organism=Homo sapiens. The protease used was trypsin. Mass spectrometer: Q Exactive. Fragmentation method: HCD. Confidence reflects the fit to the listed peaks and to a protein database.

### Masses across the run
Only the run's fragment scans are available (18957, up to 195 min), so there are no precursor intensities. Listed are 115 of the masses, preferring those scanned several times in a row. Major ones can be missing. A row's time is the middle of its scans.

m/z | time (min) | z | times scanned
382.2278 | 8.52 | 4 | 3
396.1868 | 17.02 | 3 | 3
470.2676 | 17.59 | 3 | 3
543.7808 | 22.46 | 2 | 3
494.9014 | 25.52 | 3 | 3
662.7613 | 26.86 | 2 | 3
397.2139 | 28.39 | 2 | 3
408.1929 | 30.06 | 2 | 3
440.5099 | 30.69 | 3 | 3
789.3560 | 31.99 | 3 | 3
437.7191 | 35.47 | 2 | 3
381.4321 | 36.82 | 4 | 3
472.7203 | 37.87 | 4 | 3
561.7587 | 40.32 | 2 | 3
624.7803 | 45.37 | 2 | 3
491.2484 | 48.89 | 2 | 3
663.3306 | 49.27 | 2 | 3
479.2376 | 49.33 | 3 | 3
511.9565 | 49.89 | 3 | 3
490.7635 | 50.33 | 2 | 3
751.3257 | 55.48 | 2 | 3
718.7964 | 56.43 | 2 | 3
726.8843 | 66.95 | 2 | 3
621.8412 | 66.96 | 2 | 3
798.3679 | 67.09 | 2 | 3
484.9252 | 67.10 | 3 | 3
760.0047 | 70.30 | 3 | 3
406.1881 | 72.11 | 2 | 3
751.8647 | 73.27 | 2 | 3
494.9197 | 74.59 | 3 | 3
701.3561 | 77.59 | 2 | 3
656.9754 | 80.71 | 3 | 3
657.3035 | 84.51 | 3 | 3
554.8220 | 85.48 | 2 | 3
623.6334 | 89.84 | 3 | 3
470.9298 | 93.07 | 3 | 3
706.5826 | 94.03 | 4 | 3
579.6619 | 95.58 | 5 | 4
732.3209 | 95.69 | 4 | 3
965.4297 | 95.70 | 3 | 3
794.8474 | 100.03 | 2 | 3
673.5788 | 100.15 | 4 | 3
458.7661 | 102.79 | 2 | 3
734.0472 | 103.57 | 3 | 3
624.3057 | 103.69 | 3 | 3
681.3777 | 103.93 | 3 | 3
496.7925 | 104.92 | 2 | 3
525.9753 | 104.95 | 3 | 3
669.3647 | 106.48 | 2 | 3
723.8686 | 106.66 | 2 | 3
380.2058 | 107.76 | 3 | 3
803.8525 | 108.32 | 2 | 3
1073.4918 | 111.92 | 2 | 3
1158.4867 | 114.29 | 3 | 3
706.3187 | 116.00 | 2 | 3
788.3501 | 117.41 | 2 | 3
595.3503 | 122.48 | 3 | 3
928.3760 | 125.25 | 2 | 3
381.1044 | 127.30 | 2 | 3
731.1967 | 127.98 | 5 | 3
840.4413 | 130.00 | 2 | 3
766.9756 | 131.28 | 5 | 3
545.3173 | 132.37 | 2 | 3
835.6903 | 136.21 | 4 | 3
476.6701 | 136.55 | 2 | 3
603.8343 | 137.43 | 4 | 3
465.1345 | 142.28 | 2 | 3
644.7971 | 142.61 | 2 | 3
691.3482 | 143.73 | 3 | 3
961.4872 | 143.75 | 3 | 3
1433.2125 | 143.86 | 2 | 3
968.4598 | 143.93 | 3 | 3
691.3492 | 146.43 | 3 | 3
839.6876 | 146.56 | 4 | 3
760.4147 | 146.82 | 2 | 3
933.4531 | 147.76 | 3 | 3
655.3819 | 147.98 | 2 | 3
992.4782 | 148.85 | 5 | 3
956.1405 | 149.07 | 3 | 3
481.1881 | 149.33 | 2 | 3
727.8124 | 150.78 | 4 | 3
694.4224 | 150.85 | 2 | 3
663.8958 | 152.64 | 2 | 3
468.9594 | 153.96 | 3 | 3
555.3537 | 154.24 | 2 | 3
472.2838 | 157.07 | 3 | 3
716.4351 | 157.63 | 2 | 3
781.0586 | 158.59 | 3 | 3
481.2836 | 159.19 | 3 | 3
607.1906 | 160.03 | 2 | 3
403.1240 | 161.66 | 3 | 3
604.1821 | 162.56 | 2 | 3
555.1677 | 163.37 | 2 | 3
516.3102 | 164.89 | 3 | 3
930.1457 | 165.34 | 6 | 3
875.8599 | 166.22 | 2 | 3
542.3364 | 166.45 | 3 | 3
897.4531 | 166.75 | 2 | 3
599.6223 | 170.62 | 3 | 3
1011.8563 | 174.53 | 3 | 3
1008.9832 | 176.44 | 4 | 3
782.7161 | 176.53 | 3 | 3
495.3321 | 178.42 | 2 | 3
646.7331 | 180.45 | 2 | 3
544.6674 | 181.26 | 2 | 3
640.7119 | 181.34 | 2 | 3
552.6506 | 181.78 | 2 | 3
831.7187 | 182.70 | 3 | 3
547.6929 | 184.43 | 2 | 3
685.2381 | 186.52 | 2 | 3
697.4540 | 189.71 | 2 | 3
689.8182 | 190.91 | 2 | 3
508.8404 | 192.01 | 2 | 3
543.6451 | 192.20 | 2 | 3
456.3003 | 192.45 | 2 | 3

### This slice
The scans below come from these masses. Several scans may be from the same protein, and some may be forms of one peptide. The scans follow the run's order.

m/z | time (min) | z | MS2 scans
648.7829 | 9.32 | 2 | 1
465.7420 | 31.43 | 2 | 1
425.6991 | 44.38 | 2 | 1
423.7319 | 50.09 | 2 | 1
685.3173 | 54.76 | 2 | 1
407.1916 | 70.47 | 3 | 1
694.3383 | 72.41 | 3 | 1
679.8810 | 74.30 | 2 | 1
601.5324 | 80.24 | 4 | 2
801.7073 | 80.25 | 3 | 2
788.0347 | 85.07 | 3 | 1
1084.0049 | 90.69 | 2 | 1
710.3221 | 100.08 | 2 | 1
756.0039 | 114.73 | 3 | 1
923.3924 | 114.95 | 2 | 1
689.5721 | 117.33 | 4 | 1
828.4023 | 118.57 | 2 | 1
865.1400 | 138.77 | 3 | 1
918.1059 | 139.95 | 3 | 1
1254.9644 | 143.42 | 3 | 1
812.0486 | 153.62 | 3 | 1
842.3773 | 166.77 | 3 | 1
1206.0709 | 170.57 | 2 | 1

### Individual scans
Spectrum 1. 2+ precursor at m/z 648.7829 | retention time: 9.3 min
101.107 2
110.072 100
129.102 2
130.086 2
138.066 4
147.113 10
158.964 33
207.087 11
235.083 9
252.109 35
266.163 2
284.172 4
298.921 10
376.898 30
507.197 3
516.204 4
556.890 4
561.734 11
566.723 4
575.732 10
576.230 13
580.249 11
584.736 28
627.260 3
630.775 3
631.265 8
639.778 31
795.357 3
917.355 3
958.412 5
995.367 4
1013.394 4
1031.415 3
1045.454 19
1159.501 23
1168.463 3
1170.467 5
Interpreted peaks:
immonium K 101.107
immonium H 110.072
y1-18 129.102
y1-17 130.086
y1 147.113
b2-17 235.083
b2 252.109
b9-18^2 566.723
b9^2 575.732
b9^2 13C 576.230
y9^2 580.249
y5-17 627.260
precursor-18^2 639.778
y8 1045.454
y9 1159.501
Peptide: HNEIHYKC(mmts)GK, carrying a sodium ion in place of a proton (+21.982 Da) at an undetermined site [0.40]
Protein: Zinc finger protein 518A (ZNF518A, Q6AHZ1), if the peptide is right

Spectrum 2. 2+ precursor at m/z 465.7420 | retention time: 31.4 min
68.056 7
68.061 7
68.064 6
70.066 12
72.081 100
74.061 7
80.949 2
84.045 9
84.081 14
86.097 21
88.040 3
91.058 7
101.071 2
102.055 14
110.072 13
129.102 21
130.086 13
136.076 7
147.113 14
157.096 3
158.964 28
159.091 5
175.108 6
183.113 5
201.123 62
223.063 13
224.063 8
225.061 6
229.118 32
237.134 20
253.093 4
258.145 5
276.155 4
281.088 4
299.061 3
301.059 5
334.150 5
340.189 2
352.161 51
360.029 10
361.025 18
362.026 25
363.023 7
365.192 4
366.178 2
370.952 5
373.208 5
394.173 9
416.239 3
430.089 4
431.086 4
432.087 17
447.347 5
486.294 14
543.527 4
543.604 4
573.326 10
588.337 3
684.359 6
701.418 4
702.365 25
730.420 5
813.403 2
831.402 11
Interpreted peaks:
immonium P 70.066
immonium V 72.081
immonium E-18 84.045
immonium K-17 84.081
immonium L/I 86.097
immonium E 102.055
y1-18 129.102
y1-17 130.086
y1 147.113
a2 201.123
b2 229.118
y2-18 258.145
y2 276.155
int PLE 340.189
y4 486.294
y5 573.326
y6-18 684.359
y6 702.365
y7-18 813.403
y7 831.402
Peptide: VEESPLEK [0.99]
Protein: MAP7 domain-containing protein 3 (MAP7D3, Q8IWC1)

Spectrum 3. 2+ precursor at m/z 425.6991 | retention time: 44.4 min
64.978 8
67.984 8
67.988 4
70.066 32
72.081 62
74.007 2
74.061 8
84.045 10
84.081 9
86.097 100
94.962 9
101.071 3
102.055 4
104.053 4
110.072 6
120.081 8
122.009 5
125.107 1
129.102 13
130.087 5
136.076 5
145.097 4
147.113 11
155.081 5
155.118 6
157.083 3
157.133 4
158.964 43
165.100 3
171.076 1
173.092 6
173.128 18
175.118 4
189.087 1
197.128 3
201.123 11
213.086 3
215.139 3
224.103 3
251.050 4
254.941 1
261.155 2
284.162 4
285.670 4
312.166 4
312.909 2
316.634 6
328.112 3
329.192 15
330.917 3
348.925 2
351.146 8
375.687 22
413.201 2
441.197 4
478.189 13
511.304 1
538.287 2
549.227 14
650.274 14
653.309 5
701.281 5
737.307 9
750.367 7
Interpreted peaks:
immonium P 70.066
immonium T 74.061
immonium L/I 86.097
int TA-28 145.097
int PG 155.081
int ST-18 171.076
int TA 173.092
a2 173.128
y1 175.118
int ST 189.087
b2 201.123
b3-18 284.162
y3-17 312.166
y6-18^2 316.634
y3 329.192
y4 478.189
y5 549.227
y6 650.274
y7 737.307
Peptide: LSTAC(mmts)PGR [0.99]
Protein: Exportin-2 (CSE1L, P55060)

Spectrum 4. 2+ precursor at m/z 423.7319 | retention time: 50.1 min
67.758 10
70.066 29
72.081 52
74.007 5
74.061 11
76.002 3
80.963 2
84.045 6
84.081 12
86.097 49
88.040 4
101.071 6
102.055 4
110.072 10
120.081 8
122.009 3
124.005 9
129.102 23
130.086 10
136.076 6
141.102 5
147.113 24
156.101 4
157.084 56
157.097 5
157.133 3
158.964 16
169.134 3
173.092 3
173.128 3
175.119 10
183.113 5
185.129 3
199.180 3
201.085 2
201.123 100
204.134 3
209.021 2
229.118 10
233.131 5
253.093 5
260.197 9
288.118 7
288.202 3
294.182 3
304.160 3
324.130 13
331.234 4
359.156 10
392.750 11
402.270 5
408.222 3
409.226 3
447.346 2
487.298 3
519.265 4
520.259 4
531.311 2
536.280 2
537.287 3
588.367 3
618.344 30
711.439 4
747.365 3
Interpreted peaks:
immonium E-18 84.045
immonium K-17 84.081
immonium L/I 86.097
a1 88.040
immonium E 102.055
y1-18 129.102
y1-17 130.086
y1 147.113
a2 201.123
b2 229.118
y2 260.197
int SEA 288.118
y3 331.234
int SEAA 359.156
y4 402.270
y5 531.311
y6 618.344
Peptide: DISEAALK [0.99]
Protein: Small ribosomal subunit protein mS39 (PTCD3, Q96EY7)

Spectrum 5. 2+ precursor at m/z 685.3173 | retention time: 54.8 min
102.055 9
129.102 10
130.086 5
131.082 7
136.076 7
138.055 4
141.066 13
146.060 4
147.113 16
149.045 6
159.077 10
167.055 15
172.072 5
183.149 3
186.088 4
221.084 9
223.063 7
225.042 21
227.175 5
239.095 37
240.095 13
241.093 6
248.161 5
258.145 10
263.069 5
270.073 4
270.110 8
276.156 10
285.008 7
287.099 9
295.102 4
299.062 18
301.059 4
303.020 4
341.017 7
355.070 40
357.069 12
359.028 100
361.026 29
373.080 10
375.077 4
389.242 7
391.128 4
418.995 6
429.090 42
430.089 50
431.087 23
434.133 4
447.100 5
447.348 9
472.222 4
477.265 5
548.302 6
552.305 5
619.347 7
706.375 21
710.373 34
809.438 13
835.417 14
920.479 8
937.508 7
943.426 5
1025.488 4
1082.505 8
Interpreted peaks:
immonium E 102.055
y1-18 129.102
y1-17 130.086
a2 131.082
b2-18 141.066
y1 147.113
b2 159.077
y2 248.161
b3-18 270.110
y4 477.265
y5 548.302
y6 619.347
y7 706.375
y8 835.417
y9 1025.488
y10 1082.505
Peptide: GTEGW(kyn)ESAATQTK [0.90]
Protein: Trinucleotide repeat-containing gene 6B protein (TNRC6B, Q9UPQ9)

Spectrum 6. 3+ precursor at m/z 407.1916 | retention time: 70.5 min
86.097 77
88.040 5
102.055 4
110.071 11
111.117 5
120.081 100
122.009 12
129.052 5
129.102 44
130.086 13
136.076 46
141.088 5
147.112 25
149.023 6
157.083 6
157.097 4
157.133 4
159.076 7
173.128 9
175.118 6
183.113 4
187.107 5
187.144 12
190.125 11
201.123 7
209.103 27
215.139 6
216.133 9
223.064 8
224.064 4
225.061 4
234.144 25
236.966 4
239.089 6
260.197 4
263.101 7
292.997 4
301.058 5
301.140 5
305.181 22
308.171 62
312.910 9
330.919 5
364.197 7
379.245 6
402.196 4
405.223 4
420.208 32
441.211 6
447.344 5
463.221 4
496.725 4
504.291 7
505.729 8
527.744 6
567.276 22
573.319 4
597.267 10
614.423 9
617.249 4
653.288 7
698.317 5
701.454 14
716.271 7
Interpreted peaks:
immonium D 88.040
immonium H 110.071
immonium F 120.081
y1-18 129.102
y1-17 130.086
y1 147.112
int AS 159.076
b2 209.103
y2-18 216.133
y2 234.144
int FD 263.101
y3 305.181
b3 308.171
y4-18 402.196
y4 420.208
b5 504.291
y5 567.276
b6 653.288
y6 716.271
Peptide: AHVVPC(mmts)FDASK [0.98]
Protein: Filamin-A (FLNA, P21333)

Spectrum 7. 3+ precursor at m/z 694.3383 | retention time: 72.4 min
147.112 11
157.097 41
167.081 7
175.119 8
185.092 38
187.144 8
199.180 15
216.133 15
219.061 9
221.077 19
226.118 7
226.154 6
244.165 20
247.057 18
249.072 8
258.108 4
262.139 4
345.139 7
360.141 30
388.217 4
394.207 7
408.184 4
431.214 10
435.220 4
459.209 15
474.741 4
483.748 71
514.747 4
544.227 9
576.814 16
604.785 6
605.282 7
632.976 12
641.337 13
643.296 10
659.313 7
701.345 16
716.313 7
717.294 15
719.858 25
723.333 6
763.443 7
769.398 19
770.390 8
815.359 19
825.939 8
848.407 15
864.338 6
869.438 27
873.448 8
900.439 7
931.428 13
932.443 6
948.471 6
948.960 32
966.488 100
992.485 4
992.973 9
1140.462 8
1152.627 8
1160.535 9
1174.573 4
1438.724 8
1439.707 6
Interpreted peaks:
y1 147.112
a2 157.097
b2-18 167.081
b2 185.092
int SK 216.133
int PC(mmts)-28 219.061
y2-18 226.154
y2 244.165
int PC(mmts) 247.057
int GEA 258.108
int GEAS 345.139
int PC(mmts)L 360.141
y4 388.217
y9^2 435.220
int PC(mmts)LV 459.209
y10-18^2 474.741
y10^2 483.748
b5 544.227
y19^3 632.976
b6 643.296
y7 701.345
y15^2 719.858
y16^2 769.398
y17^2 825.939
y9 869.438
y18^2 900.439
y10-18 948.471
y19^2 948.960
y10 966.488
y20^2 992.485
y15 1438.724
Peptide: PSPC(mmts)LVGEASKPPAPSEGSPK [0.99]
Protein: Calmodulin-regulated spectrin-associated protein 3 (CAMSAP3, Q9P1Y5)

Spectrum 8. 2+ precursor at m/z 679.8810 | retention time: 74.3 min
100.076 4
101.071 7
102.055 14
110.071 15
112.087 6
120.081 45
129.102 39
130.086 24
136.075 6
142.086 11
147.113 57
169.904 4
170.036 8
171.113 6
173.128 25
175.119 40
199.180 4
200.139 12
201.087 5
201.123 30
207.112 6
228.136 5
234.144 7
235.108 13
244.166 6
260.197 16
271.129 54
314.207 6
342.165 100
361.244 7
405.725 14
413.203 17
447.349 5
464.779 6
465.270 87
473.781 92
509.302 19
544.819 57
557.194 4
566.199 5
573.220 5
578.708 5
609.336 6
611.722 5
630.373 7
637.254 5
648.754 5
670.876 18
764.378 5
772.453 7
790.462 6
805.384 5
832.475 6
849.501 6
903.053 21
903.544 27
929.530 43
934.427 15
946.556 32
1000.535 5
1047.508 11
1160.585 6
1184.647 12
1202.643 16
Interpreted peaks:
immonium E 102.055
immonium R-17 112.087
b1 142.086
y1 175.119
int EA 201.087
b2 271.129
b3 342.165
b4 413.203
y9-17^2 465.270
y9^2 473.781
y10^2 509.302
y11^2 544.819
y12^2 609.336
precursor-18^2 670.876
y8-17 832.475
y8 849.501
y9-17 929.530
y9 946.556
b12 1184.647
Peptide: (ac)-VEAAPPGPGPLRR [0.99]
Protein: Calmodulin-regulated spectrin-associated protein 3 (CAMSAP3, Q9P1Y5)

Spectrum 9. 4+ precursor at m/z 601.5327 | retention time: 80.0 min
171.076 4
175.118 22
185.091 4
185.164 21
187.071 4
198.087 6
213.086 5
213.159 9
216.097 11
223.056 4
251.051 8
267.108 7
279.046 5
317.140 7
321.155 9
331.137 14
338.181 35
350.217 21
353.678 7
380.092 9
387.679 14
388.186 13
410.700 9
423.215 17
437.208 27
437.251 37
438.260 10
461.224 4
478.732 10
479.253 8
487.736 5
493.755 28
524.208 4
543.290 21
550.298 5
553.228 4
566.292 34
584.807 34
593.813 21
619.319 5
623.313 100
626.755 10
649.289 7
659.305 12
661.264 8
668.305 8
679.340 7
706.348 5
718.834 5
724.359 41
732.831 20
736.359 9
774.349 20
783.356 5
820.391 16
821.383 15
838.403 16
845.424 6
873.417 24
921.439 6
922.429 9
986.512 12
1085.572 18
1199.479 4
Interpreted peaks:
y1 175.118
a2 185.164
int EG 187.071
int TN-18 198.087
b2 213.159
int TN 216.097
int TC(mmts)-28 223.056
int TC(mmts) 251.051
int HE 267.108
int C(mmts)E 279.046
y2-17 321.155
y2 338.181
b3 350.217
y6-18^2 353.678
int TC(mmts)E 380.092
y7-18^2 410.700
b8^2 437.208
y3 437.251
y8-18^2 461.224
b9^2 493.755
b10^2 543.290
b5 550.298
y4 566.292
b11-18^2 584.807
b11^2 593.813
y5 623.313
b12-18^2 659.305
b12^2 668.305
b6 679.340
y6-18 706.348
y6 724.359
b13^2 732.831
b7 736.359
b14-18^2 774.349
b14^2 783.356
y7-18 820.391
y7-17 821.383
y7 838.403
a8 845.424
b8 873.417
y8-18 921.439
y8-17 922.429
b10 1085.572
y10-18 1199.479
Peptide: VLHEAEGHIVTC(mmts)ETNTGEVYR [0.99]
Protein: Small nuclear ribonucleoprotein Sm D3 (SNRPD3, P62318)

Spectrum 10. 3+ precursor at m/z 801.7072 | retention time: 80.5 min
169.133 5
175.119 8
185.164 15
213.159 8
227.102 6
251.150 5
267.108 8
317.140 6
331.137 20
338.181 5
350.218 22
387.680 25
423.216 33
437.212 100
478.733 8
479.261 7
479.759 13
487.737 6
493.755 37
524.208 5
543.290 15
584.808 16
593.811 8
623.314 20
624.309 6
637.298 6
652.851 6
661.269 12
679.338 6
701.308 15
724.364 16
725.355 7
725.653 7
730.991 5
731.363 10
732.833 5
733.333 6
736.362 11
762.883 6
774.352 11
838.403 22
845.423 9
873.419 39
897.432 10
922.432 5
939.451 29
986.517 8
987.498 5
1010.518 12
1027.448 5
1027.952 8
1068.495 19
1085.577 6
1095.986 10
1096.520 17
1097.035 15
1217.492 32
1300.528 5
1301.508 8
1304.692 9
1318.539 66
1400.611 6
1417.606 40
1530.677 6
Same neutral mass as scan 9, at another charge. The peaks in common include that scan's b10^2, b11^2, b13^2, y1, y2, y5, y6 and y7.
Interpreted peaks:
y1 175.119
a2 185.164
b2 213.159
int LH 251.150
int HE 267.108
y2 338.181
b3 350.218
b8^2 437.212
b4 479.261
b9^2 493.755
b10^2 543.290
b11-18^2 584.808
b11^2 593.811
y5 623.314
b6 679.338
y6 724.364
y19^3 730.991
b13^2 732.833
b13^2 13C 733.333
b7 736.362
b14-18^2 774.352
y7 838.403
a8 845.423
b8 873.419
y8-17 922.432
y8 939.451
y18^2 1027.448
y18^2 13C 1027.952
y9 1068.495
b10 1085.577
y19^2 1095.986
y10 1217.492
y11-18 1300.528
y11-17 1301.508
y11 1318.539
y12 1417.606
y13 1530.677
Peptide: VLHEAEGHIVTC(mmts)ETNTGEVYR [0.99]
Protein: Small nuclear ribonucleoprotein Sm D3 (SNRPD3, P62318)

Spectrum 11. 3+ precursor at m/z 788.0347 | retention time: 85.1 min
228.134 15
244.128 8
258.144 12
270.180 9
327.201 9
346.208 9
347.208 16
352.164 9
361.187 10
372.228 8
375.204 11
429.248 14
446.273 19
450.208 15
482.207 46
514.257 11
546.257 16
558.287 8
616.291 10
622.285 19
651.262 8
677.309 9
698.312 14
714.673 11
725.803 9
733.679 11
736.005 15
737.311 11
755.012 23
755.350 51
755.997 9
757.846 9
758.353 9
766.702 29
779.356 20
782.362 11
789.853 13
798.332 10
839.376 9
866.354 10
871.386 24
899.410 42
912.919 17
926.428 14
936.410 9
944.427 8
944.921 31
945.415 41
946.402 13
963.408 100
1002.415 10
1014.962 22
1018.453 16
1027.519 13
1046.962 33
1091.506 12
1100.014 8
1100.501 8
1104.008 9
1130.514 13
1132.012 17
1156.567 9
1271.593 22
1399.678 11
Interpreted peaks:
int GLG 228.134
int KD 244.128
y2-17 258.144
b3 270.180
b4 327.201
y3 346.208
int GFF 352.164
int GLGF 375.204
y4-64 429.248
y8-64^2 450.208
y8^2 482.207
b9^2 514.257
y9^2 546.257
y5-64 558.287
y5 622.285
y17^3 698.312
y12^2 725.803
y18^3 736.005
y6 737.311
y19^3 755.012
y19^3 13C 755.350
y13-64^2 757.846
y13-64^2 13C 758.353
precursor-64^3 766.702
precursor-17^3 782.362
y13^2 789.853
y7 866.354
y14^2 871.386
y8-64 899.410
y15-64^2 912.919
b16-18^2 926.428
y15-17^2 936.410
y15^2 944.921
y15^2 13C 945.415
y8 963.408
y17-64^2 1014.962
y16^2 1018.453
b9 1027.519
y17^2 1046.962
y9 1091.506
y19-64^2 1100.014
y19^2 1132.012
b10 1156.567
b11 1271.593
b12 1399.678
Peptide: VGLGFFYKDEDKPEDEM(ox)AQK [0.99]
Protein: Calmodulin-regulated spectrin-associated protein 3 (CAMSAP3, Q9P1Y5)

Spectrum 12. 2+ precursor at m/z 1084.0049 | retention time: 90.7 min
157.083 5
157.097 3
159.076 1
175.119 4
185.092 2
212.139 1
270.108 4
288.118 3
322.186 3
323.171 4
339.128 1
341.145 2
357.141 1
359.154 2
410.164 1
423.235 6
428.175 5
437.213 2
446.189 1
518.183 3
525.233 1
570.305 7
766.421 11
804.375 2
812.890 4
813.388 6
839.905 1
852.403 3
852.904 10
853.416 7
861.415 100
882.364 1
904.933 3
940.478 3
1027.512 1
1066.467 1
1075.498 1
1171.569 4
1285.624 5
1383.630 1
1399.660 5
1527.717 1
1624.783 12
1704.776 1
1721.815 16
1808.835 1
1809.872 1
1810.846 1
Interpreted peaks:
int SP-28 157.097
b2 159.076
y1 175.119
int SP 185.092
b3-18 270.108
b3 288.118
y2 322.186
int PPQ 323.171
b4-18 341.145
b4 359.154
y3 423.235
b5-18 428.175
int PPQN 437.213
b5 446.189
b6-18 525.233
y4 570.305
y6 766.421
y15-17^2 804.375
y15^2 812.890
y15^2 13C 813.388
y16-18^2 852.403
y16-17^2 852.904
y16^2 861.415
y17^2 904.933
y8 940.478
y9 1027.512
precursor-17^2 1075.498
y11 1171.569
y12 1285.624
y13 1399.660
y14 1527.717
y15 1624.783
y16-17 1704.776
y16 1721.815
y17 1808.835
Peptide: GTEASPPQNNSGSSSPVFTFR [0.99]
Protein: Calmodulin-regulated spectrin-associated protein 3 (CAMSAP3, Q9P1Y5)

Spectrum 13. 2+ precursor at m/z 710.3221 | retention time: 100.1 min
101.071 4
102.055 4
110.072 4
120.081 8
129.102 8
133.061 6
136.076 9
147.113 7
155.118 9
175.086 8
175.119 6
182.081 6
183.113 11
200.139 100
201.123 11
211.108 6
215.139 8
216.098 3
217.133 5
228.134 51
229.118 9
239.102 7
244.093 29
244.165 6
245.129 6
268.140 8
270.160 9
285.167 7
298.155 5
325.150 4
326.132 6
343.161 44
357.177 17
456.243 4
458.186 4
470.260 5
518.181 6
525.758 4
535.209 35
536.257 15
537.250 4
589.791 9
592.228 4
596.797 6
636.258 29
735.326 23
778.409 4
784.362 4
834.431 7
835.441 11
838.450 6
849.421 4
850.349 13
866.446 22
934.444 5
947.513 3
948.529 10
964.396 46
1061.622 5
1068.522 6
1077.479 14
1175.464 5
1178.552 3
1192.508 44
Interpreted peaks:
y1 175.119
int VT-18 183.113
a2 200.139
int VT 201.123
b2-17 211.108
b2 228.134
int ID 229.118
b3-18 325.150
b3-17 326.132
b3 343.161
b4 456.243
int DIND 458.186
y4-17 518.181
y4 535.209
y5 636.258
y6 735.326
y7 850.349
y8 964.396
y9 1077.479
y10 1192.508
Peptide: NIDINDVTPNC(mmts)R [0.99]
Protein: 26S proteasome regulatory subunit 8 (PSMC5, P62195)
Looks chimeric with: DQLLLGPTYATPK (2+, m/z 708.89): y1 147.113, b2 244.093, y2 244.165, b3 357.177, b4 470.260, y8 834.431, y9 947.513

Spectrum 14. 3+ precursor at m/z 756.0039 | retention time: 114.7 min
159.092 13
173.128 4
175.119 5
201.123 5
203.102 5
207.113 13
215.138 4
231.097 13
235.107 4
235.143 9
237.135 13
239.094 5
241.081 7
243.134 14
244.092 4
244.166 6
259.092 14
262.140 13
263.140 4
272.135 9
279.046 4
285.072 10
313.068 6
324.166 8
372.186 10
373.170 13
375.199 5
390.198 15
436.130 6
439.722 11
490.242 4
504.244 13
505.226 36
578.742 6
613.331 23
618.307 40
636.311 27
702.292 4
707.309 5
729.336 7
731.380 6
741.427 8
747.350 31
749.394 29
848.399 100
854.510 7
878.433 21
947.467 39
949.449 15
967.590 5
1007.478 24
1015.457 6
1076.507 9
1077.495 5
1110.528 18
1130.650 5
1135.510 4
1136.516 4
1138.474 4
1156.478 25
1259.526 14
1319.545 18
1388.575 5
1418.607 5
Interpreted peaks:
int VT-28 173.128
int VT 201.123
int TE-28 203.102
int LE-28 215.138
int TE 231.097
int YV-28 235.143
b2 237.135
int EE-18 241.081
int LE 243.134
int DQ 244.092
int EE 259.092
y2 262.140
int YV 263.140
int EC(mmts) 279.046
int C(mmts)Y-28 285.072
int C(mmts)Y 313.068
b3 324.166
y3-18 372.186
y3-17 373.170
b8^2 375.199
y3 390.198
b9^2 439.722
b5-18 490.242
b10^2 504.244
y4 505.226
b11^2 578.742
y5 618.307
b7 636.311
y6-18 729.336
b8-18 731.380
y6 747.350
b8 749.394
y7 848.399
b9 878.433
y8 947.467
b10 1007.478
y9 1110.528
b11-18 1138.474
b11 1156.478
y10 1259.526
b12 1319.545
y11 1388.575
b13 1418.607
Peptide: VHSPSGALEEC(mmts)YVTEIDQDK [0.99]
Protein: Filamin-A (FLNA, P21333)

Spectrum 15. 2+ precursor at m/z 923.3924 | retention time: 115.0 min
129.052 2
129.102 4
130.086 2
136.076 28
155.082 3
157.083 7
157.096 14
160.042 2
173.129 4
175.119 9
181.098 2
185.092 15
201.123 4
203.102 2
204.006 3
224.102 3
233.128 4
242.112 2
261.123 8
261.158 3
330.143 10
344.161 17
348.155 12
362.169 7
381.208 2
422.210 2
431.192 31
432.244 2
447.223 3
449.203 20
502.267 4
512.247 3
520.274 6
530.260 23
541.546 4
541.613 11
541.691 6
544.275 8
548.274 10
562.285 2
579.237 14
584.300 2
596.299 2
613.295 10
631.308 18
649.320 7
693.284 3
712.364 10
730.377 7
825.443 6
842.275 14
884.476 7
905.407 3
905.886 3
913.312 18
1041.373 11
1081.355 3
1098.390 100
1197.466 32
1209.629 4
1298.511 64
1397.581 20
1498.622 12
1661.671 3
Interpreted peaks:
immonium Y 136.076
a2 157.096
int TV-28 173.129
y1 175.119
b2 185.092
int TV 201.123
int PY-28 233.128
int PY 261.123
b3-18 330.143
int PYT-18 344.161
b3 348.155
int PYT 362.169
b4-18 431.192
b4 449.203
a5 520.274
b5-18 530.260
b5 548.274
int PYTVT 562.285
y5 579.237
b6-18 631.308
b6 649.320
y6 693.284
b7-18 730.377
y7 842.275
y8 913.312
y9 1041.373
y10-17 1081.355
y10 1098.390
y11 1197.466
y12 1298.511
y13 1397.581
y14 1498.622
y15 1661.671
Peptide: SPYTVTVGQAC(mmts)NPSAC(mmts)R [0.99]
Protein: Filamin-A (FLNA, P21333)

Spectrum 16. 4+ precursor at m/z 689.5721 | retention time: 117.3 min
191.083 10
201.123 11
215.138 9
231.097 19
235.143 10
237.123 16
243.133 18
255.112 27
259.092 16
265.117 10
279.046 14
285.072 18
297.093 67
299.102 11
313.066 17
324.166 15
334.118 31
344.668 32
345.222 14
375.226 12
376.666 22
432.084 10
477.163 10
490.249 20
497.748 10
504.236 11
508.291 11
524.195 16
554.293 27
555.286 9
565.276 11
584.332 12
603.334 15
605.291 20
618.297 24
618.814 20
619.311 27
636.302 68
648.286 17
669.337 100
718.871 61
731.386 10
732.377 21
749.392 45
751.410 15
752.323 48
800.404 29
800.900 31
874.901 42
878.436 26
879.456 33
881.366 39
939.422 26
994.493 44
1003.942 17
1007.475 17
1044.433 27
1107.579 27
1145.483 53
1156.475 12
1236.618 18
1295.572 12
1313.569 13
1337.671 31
Relative to scan 14, this peptide measures about 489.27 Da heavier. Shared peaks include that scan's b3, b7, b8, b9, b10 and b11. Shifted by that mass: scan 14's y2 to 751.410 (y6 here), y4 to 994.493 (y8 here), y5 to 1107.579 (y9 here), y6 to 1236.618 (y10 here), y7 to 1337.671 (y11 here).
Interpreted peaks:
int VT 201.123
int LE-28 215.138
int TE 231.097
int LE 243.133
int EE 259.092
int EC(mmts) 279.046
int C(mmts)Y-28 285.072
int C(mmts)Y 313.066
b3 324.166
y3 345.222
y8^2 497.748
y4 508.291
y9^2 554.293
b6 565.276
b7-18 618.297
y10^2 618.814
y10^2 13C 619.311
b7 636.302
y11^2 669.337
y12^2 718.871
b8-18 731.386
b8 749.392
y6 751.410
y13^2 800.404
y13^2 13C 800.900
y14^2 874.901
b9 878.436
y15^2 939.422
y8 994.493
y16^2 1003.942
b10 1007.475
y9 1107.579
b11 1156.475
y10 1236.618
y11 1337.671
Peptide: VHSPSGALEEC(mmts)YVTEIDQDKYAVR [0.99]
Protein: Filamin-A (FLNA, P21333)

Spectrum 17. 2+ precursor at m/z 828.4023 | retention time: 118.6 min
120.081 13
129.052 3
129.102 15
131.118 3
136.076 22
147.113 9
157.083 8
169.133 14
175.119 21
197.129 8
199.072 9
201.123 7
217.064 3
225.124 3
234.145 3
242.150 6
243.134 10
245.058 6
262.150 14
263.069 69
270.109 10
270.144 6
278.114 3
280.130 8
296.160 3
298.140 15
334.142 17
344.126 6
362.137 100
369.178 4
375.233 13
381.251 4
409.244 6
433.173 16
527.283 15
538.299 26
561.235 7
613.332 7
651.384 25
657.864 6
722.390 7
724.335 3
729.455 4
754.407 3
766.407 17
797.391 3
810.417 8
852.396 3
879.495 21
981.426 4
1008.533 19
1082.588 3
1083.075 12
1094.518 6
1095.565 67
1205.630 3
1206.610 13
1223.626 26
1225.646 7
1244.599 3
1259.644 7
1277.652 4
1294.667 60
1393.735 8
Interpreted peaks:
immonium Y 136.076
y1 175.119
b2-64 199.072
int LS 201.123
int EL-18 225.124
int EL 243.134
b2-18 245.058
y2 262.150
b2 263.069
b3-64 298.140
a3 334.142
b3-18 344.126
b3 362.137
b4-64 369.178
y3 375.233
b4 433.173
y4 538.299
b5 561.235
y5 651.384
y6 766.407
y7 879.495
y8 1008.533
y9 1095.565
y10-18 1205.630
y10-17 1206.610
y10 1223.626
y11-17 1277.652
y11 1294.667
y12 1393.735
Peptide: M(ox)DVAQSELDIYLSR [0.99]
Protein: Structural maintenance of chromosomes protein 4 (SMC4, Q9NTJ3)

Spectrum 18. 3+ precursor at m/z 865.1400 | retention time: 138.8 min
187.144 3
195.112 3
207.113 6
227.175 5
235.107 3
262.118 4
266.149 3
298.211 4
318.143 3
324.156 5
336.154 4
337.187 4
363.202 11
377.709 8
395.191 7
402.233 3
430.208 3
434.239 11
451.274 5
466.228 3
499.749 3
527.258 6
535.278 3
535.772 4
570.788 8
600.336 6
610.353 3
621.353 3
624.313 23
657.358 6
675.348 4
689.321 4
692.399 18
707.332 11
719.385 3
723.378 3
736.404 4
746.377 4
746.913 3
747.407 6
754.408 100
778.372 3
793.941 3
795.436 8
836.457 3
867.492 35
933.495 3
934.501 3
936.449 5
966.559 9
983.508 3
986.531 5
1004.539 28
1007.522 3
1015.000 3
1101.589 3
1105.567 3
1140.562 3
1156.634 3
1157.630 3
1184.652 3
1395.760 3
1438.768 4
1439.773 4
Interpreted peaks:
int PP 195.112
b2 227.175
int AW(kyn) 262.118
int APP 266.149
b3 298.211
int PPE 324.156
int PPAA 337.187
int APPP 363.202
y8^2 377.709
int APPE 395.191
y4 402.233
int PAAW(kyn) 430.208
int PPPAA 434.239
int PPAAW(kyn) 527.258
y6 600.336
b6 621.353
int PPPAAW(kyn) 624.313
y7 657.358
b7 692.399
y8-18 736.404
y15^2 746.913
y8 754.408
y16^2 795.436
y9 867.492
b10 933.495
b10 13C 934.501
y10 966.559
b11-18 986.531
b11 1004.539
b12 1101.589
y11 1156.634
y11 13C 1157.630
y14 1395.760
Peptide: LLAPPEAPGSAPPPAAW(kyn)VIPGPTTGPK [0.90]
Protein: Calmodulin-regulated spectrin-associated protein 3 (CAMSAP3, Q9P1Y5)

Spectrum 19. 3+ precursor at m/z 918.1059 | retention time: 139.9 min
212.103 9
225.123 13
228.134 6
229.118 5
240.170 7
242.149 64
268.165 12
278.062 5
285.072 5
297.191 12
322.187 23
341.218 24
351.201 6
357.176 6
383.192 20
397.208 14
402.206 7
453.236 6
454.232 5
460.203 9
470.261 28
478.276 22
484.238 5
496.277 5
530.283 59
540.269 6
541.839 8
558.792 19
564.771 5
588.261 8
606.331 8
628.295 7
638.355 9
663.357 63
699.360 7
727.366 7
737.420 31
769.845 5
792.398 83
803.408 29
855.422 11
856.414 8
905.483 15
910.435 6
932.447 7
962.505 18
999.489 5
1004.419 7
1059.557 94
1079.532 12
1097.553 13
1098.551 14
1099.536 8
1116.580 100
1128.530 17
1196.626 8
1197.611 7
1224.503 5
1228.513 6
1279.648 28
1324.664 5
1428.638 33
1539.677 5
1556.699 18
Interpreted peaks:
int GPG 212.103
b2-17 225.123
int QV 228.134
int VE 229.118
b2 242.149
int PAV 268.165
int QC(mmts) 278.062
y2 322.187
b3 341.218
int QVE 357.176
int PAVD 383.192
int VEPA 397.208
b4-17 453.236
int QVEP 454.232
b4 470.261
y4 478.276
int PAVDT 484.238
y10^2 530.283
y11^2 558.792
y5 606.331
b6 638.355
y6 663.357
b7 737.420
y14-18^2 769.845
y7 792.398
y8 905.483
y9 962.505
y10 1059.557
b11-18 1079.532
b11 1097.553
b11 13C 1098.551
y11 1116.580
b12 1196.626
y12 1279.648
b13 1324.664
y13 1428.638
y14-17 1539.677
y14 1556.699
Peptide: LQVEPAVDTSGVQC(mmts)YGPGIEGQGVFR [0.99]
Protein: Filamin-A (FLNA, P21333)

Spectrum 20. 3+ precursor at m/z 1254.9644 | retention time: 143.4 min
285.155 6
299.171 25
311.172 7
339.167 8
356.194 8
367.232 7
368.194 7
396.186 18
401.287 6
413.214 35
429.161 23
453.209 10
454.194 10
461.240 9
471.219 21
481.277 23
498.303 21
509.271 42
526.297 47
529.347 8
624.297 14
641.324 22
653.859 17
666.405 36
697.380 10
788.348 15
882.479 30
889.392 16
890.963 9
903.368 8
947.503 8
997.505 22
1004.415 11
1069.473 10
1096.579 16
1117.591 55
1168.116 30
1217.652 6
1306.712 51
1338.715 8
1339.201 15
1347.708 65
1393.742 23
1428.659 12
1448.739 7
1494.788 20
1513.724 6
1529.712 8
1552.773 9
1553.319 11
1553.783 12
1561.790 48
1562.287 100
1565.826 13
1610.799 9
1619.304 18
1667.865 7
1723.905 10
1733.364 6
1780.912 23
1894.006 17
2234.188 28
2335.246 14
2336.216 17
Interpreted peaks:
b3 299.171
int IQN 356.194
b4-17 396.186
y3 401.287
b4 413.214
int DPES 429.161
int PYVT 461.240
int QNID 471.219
a5 498.303
b5-17 509.271
b5 526.297
y4 529.347
b6-17 624.297
b6 641.324
y11^2 653.859
y5 666.405
y12^2 697.380
y7 882.479
y17^2 890.963
y18^2 947.503
y8 997.505
b10 1069.473
y9 1096.579
y22^2 1117.591
y23^2 1168.116
y24^2 1217.652
y11 1306.712
y26-18^2 1338.715
y26-17^2 1339.201
y26^2 1347.708
y12 1393.742
b13 1428.659
y28^2 1448.739
y13 1494.788
b14 1529.712
y30-18^2 1552.773
y30^2 1561.790
y30^2 13C 1562.287
y14 1565.826
y31-17^2 1610.799
y31^2 1619.304
y16 1723.905
y17 1780.912
y18 1894.006
y22 2234.188
y23 2335.246
Peptide: GIQNIDPESDPYVTPGSVLGGTATSPIVDTDHQLLR [0.99]
Protein: Trinucleotide repeat-containing gene 6B protein (TNRC6B, Q9UPQ9)

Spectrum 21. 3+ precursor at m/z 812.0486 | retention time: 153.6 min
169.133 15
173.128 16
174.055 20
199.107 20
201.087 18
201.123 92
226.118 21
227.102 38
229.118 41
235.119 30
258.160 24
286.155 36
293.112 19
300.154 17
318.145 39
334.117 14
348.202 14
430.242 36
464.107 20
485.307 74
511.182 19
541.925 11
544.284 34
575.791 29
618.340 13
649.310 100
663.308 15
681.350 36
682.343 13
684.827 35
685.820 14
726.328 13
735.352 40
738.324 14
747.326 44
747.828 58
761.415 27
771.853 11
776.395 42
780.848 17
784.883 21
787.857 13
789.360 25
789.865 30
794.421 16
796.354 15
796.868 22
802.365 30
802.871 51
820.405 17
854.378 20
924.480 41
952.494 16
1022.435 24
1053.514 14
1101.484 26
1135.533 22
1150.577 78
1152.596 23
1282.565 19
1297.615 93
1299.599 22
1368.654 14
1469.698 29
Interpreted peaks:
a2 201.123
b2 229.118
b3 300.154
int PHI 348.202
y4 485.307
y9^2 575.791
y10^2 649.310
b6 663.308
y6 761.415
b7 776.395
y7 924.480
b9 1022.435
y8 1053.514
b10 1135.533
y9 1150.577
b11 1282.565
y10 1297.615
Peptide: DIAEPHIPC(mmts)LM(ox)PEYFEPQIK as its M+2 isotope [0.99]
Protein: Small ribosomal subunit protein mS39 (PTCD3, Q96EY7)

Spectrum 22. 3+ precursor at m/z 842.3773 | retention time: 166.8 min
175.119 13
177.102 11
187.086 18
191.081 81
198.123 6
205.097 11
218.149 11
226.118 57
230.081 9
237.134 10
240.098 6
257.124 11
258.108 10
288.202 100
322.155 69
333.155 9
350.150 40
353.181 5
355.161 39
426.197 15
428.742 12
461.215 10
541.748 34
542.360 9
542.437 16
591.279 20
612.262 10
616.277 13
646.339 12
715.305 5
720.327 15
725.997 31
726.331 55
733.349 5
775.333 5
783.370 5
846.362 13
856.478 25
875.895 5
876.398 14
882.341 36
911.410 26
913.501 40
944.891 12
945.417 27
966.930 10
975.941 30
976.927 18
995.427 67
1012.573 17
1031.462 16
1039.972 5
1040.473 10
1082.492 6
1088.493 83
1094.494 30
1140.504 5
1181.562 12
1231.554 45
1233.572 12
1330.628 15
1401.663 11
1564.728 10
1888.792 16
Interpreted peaks:
y1 175.119
int PQ-28 198.123
int PQ 226.118
int VH 237.134
int QE-18 240.098
int QE 258.108
y2 288.202
a2 322.155
b2 350.150
int PQE 355.161
int PQEA 426.197
int PQEAGE 612.262
y10^2 616.277
y19^3 725.997
y19^3 13C 726.331
y6 733.349
b6 775.333
y15^2 875.895
y7 882.341
y16^2 911.410
b16-17^2 945.417
y17-18^2 966.930
y17^2 975.941
y8 995.427
y18-17^2 1031.462
y18^2 1039.972
y18^2 13C 1040.473
y19^2 1088.493
y9 1094.494
y10 1231.554
y11 1330.628
y12 1401.663
y13 1564.728
b16-18 1888.792
Peptide: YWPQEAGEYAVHVLC(mmts)NSEDIR [0.99]
Protein: Filamin-A (FLNA, P21333)

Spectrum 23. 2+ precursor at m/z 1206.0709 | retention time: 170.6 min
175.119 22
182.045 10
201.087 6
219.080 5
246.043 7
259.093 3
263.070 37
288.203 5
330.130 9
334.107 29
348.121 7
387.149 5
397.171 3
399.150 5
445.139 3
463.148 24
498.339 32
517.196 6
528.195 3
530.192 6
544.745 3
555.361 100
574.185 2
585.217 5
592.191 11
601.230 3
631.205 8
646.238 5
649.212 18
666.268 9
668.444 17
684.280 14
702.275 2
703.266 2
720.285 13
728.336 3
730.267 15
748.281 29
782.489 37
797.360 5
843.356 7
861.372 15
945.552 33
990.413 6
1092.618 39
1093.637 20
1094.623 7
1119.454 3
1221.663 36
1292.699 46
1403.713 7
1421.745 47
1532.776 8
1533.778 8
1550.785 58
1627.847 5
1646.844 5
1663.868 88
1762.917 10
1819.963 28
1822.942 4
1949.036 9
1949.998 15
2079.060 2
Interpreted peaks:
y1 175.119
int AE 201.087
int M(ox)A 219.080
int EE 259.093
b2 263.070
y2 288.203
int AEE 330.130
b3 334.107
int M(ox)AE 348.121
int AEEG 387.149
b4-64 399.150
b4-18 445.139
b4 463.148
y4 498.339
b5-64 528.195
y5 555.361
b5-18 574.185
b6-64 585.217
b5 592.191
b6-18 631.205
b6 649.212
y6 668.444
b7-64 684.280
a7 720.285
b7-18 730.267
b7 748.281
y7 782.489
b8-18 843.356
b8 861.372
y8 945.552
b9 990.413
y9 1092.618
b10 1119.454
y10 1221.663
y11 1292.699
y12 1421.745
y13-18 1532.776
y13-18 13C 1533.778
y13 1550.785
y14-17 1646.844
y14 1663.868
y16 1819.963
Peptide: DM(ox)AEEGVLEEAEFYNIGPLIR [0.99]
Protein: BTB/POZ domain-containing protein KCTD17 (KCTD17, Q8N5Z5)

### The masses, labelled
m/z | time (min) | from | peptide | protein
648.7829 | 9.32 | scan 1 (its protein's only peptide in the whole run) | HNEIHYKC(mmts)GK + a sodium ion in place of a proton (+21.982 Da) (site open) (only a guess) | ZNF518A, if the peptide is right (rests on one peptide)
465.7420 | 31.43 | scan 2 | VEESPLEK | MAP7D3
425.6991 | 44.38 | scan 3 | LSTAC(mmts)PGR | CSE1L
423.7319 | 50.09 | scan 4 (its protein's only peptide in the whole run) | DISEAALK | PTCD3 (rests on one peptide)
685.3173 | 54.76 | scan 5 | GTEGW(kyn)ESAATQTK | TNRC6B
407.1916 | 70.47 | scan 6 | AHVVPC(mmts)FDASK | FLNA
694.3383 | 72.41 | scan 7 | PSPC(mmts)LVGEASKPPAPSEGSPK | CAMSAP3
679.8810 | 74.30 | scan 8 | (ac)-VEAAPPGPGPLRR | CAMSAP3
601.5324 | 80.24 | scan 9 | VLHEAEGHIVTC(mmts)ETNTGEVYR | SNRPD3
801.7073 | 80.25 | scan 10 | VLHEAEGHIVTC(mmts)ETNTGEVYR | SNRPD3
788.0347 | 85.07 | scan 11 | VGLGFFYKDEDKPEDEM(ox)AQK | CAMSAP3
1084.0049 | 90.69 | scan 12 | GTEASPPQNNSGSSSPVFTFR | CAMSAP3
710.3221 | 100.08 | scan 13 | NIDINDVTPNC(mmts)R | PSMC5
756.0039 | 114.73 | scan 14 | VHSPSGALEEC(mmts)YVTEIDQDK | FLNA
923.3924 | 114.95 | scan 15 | SPYTVTVGQAC(mmts)NPSAC(mmts)R | FLNA
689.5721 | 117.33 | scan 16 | VHSPSGALEEC(mmts)YVTEIDQDKYAVR | FLNA
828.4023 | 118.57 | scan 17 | M(ox)DVAQSELDIYLSR | SMC4
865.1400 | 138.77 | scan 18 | LLAPPEAPGSAPPPAAW(kyn)VIPGPTTGPK | CAMSAP3
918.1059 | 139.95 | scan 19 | LQVEPAVDTSGVQC(mmts)YGPGIEGQGVFR | FLNA
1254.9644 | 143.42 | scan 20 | GIQNIDPESDPYVTPGSVLGGTATSPIVDTDHQLLR | TNRC6B
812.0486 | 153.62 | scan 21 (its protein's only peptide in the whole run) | DIAEPHIPC(mmts)LM(ox)PEYFEPQIK as its M+2 isotope | PTCD3 (rests on one peptide)
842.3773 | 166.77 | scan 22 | YWPQEAGEYAVHVLC(mmts)NSEDIR | FLNA
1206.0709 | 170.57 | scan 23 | DM(ox)AEEGVLEEAEFYNIGPLIR | KCTD17

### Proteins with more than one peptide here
- Scans 4 and 21: 2 peptides of Small ribosomal subunit protein mS39 (PTCD3, Q96EY7). These scans cover residues 131-158 of its 689 residues.
- Scans 5 and 20: 2 peptides of Trinucleotide repeat-containing gene 6B protein (TNRC6B, Q9UPQ9). These scans cover residues 649-661 and 1488-1523 of its 1833 residues.
- Scans 6, 14, 15, 16, 19 and 22: 6 peptides of Filamin-A (FLNA, P21333). These scans cover residues 468-484, 635-655, 1152-1162, 1247-1272 and 2368-2391 of its 2647 residues.
- Scans 7, 8, 11, 12 and 18: 5 peptides of Calmodulin-regulated spectrin-associated protein 3 (CAMSAP3, Q9P1Y5). These scans cover residues 2-14, 337-357, 529-549, 727-753 and 883-902 of its 1249 residues.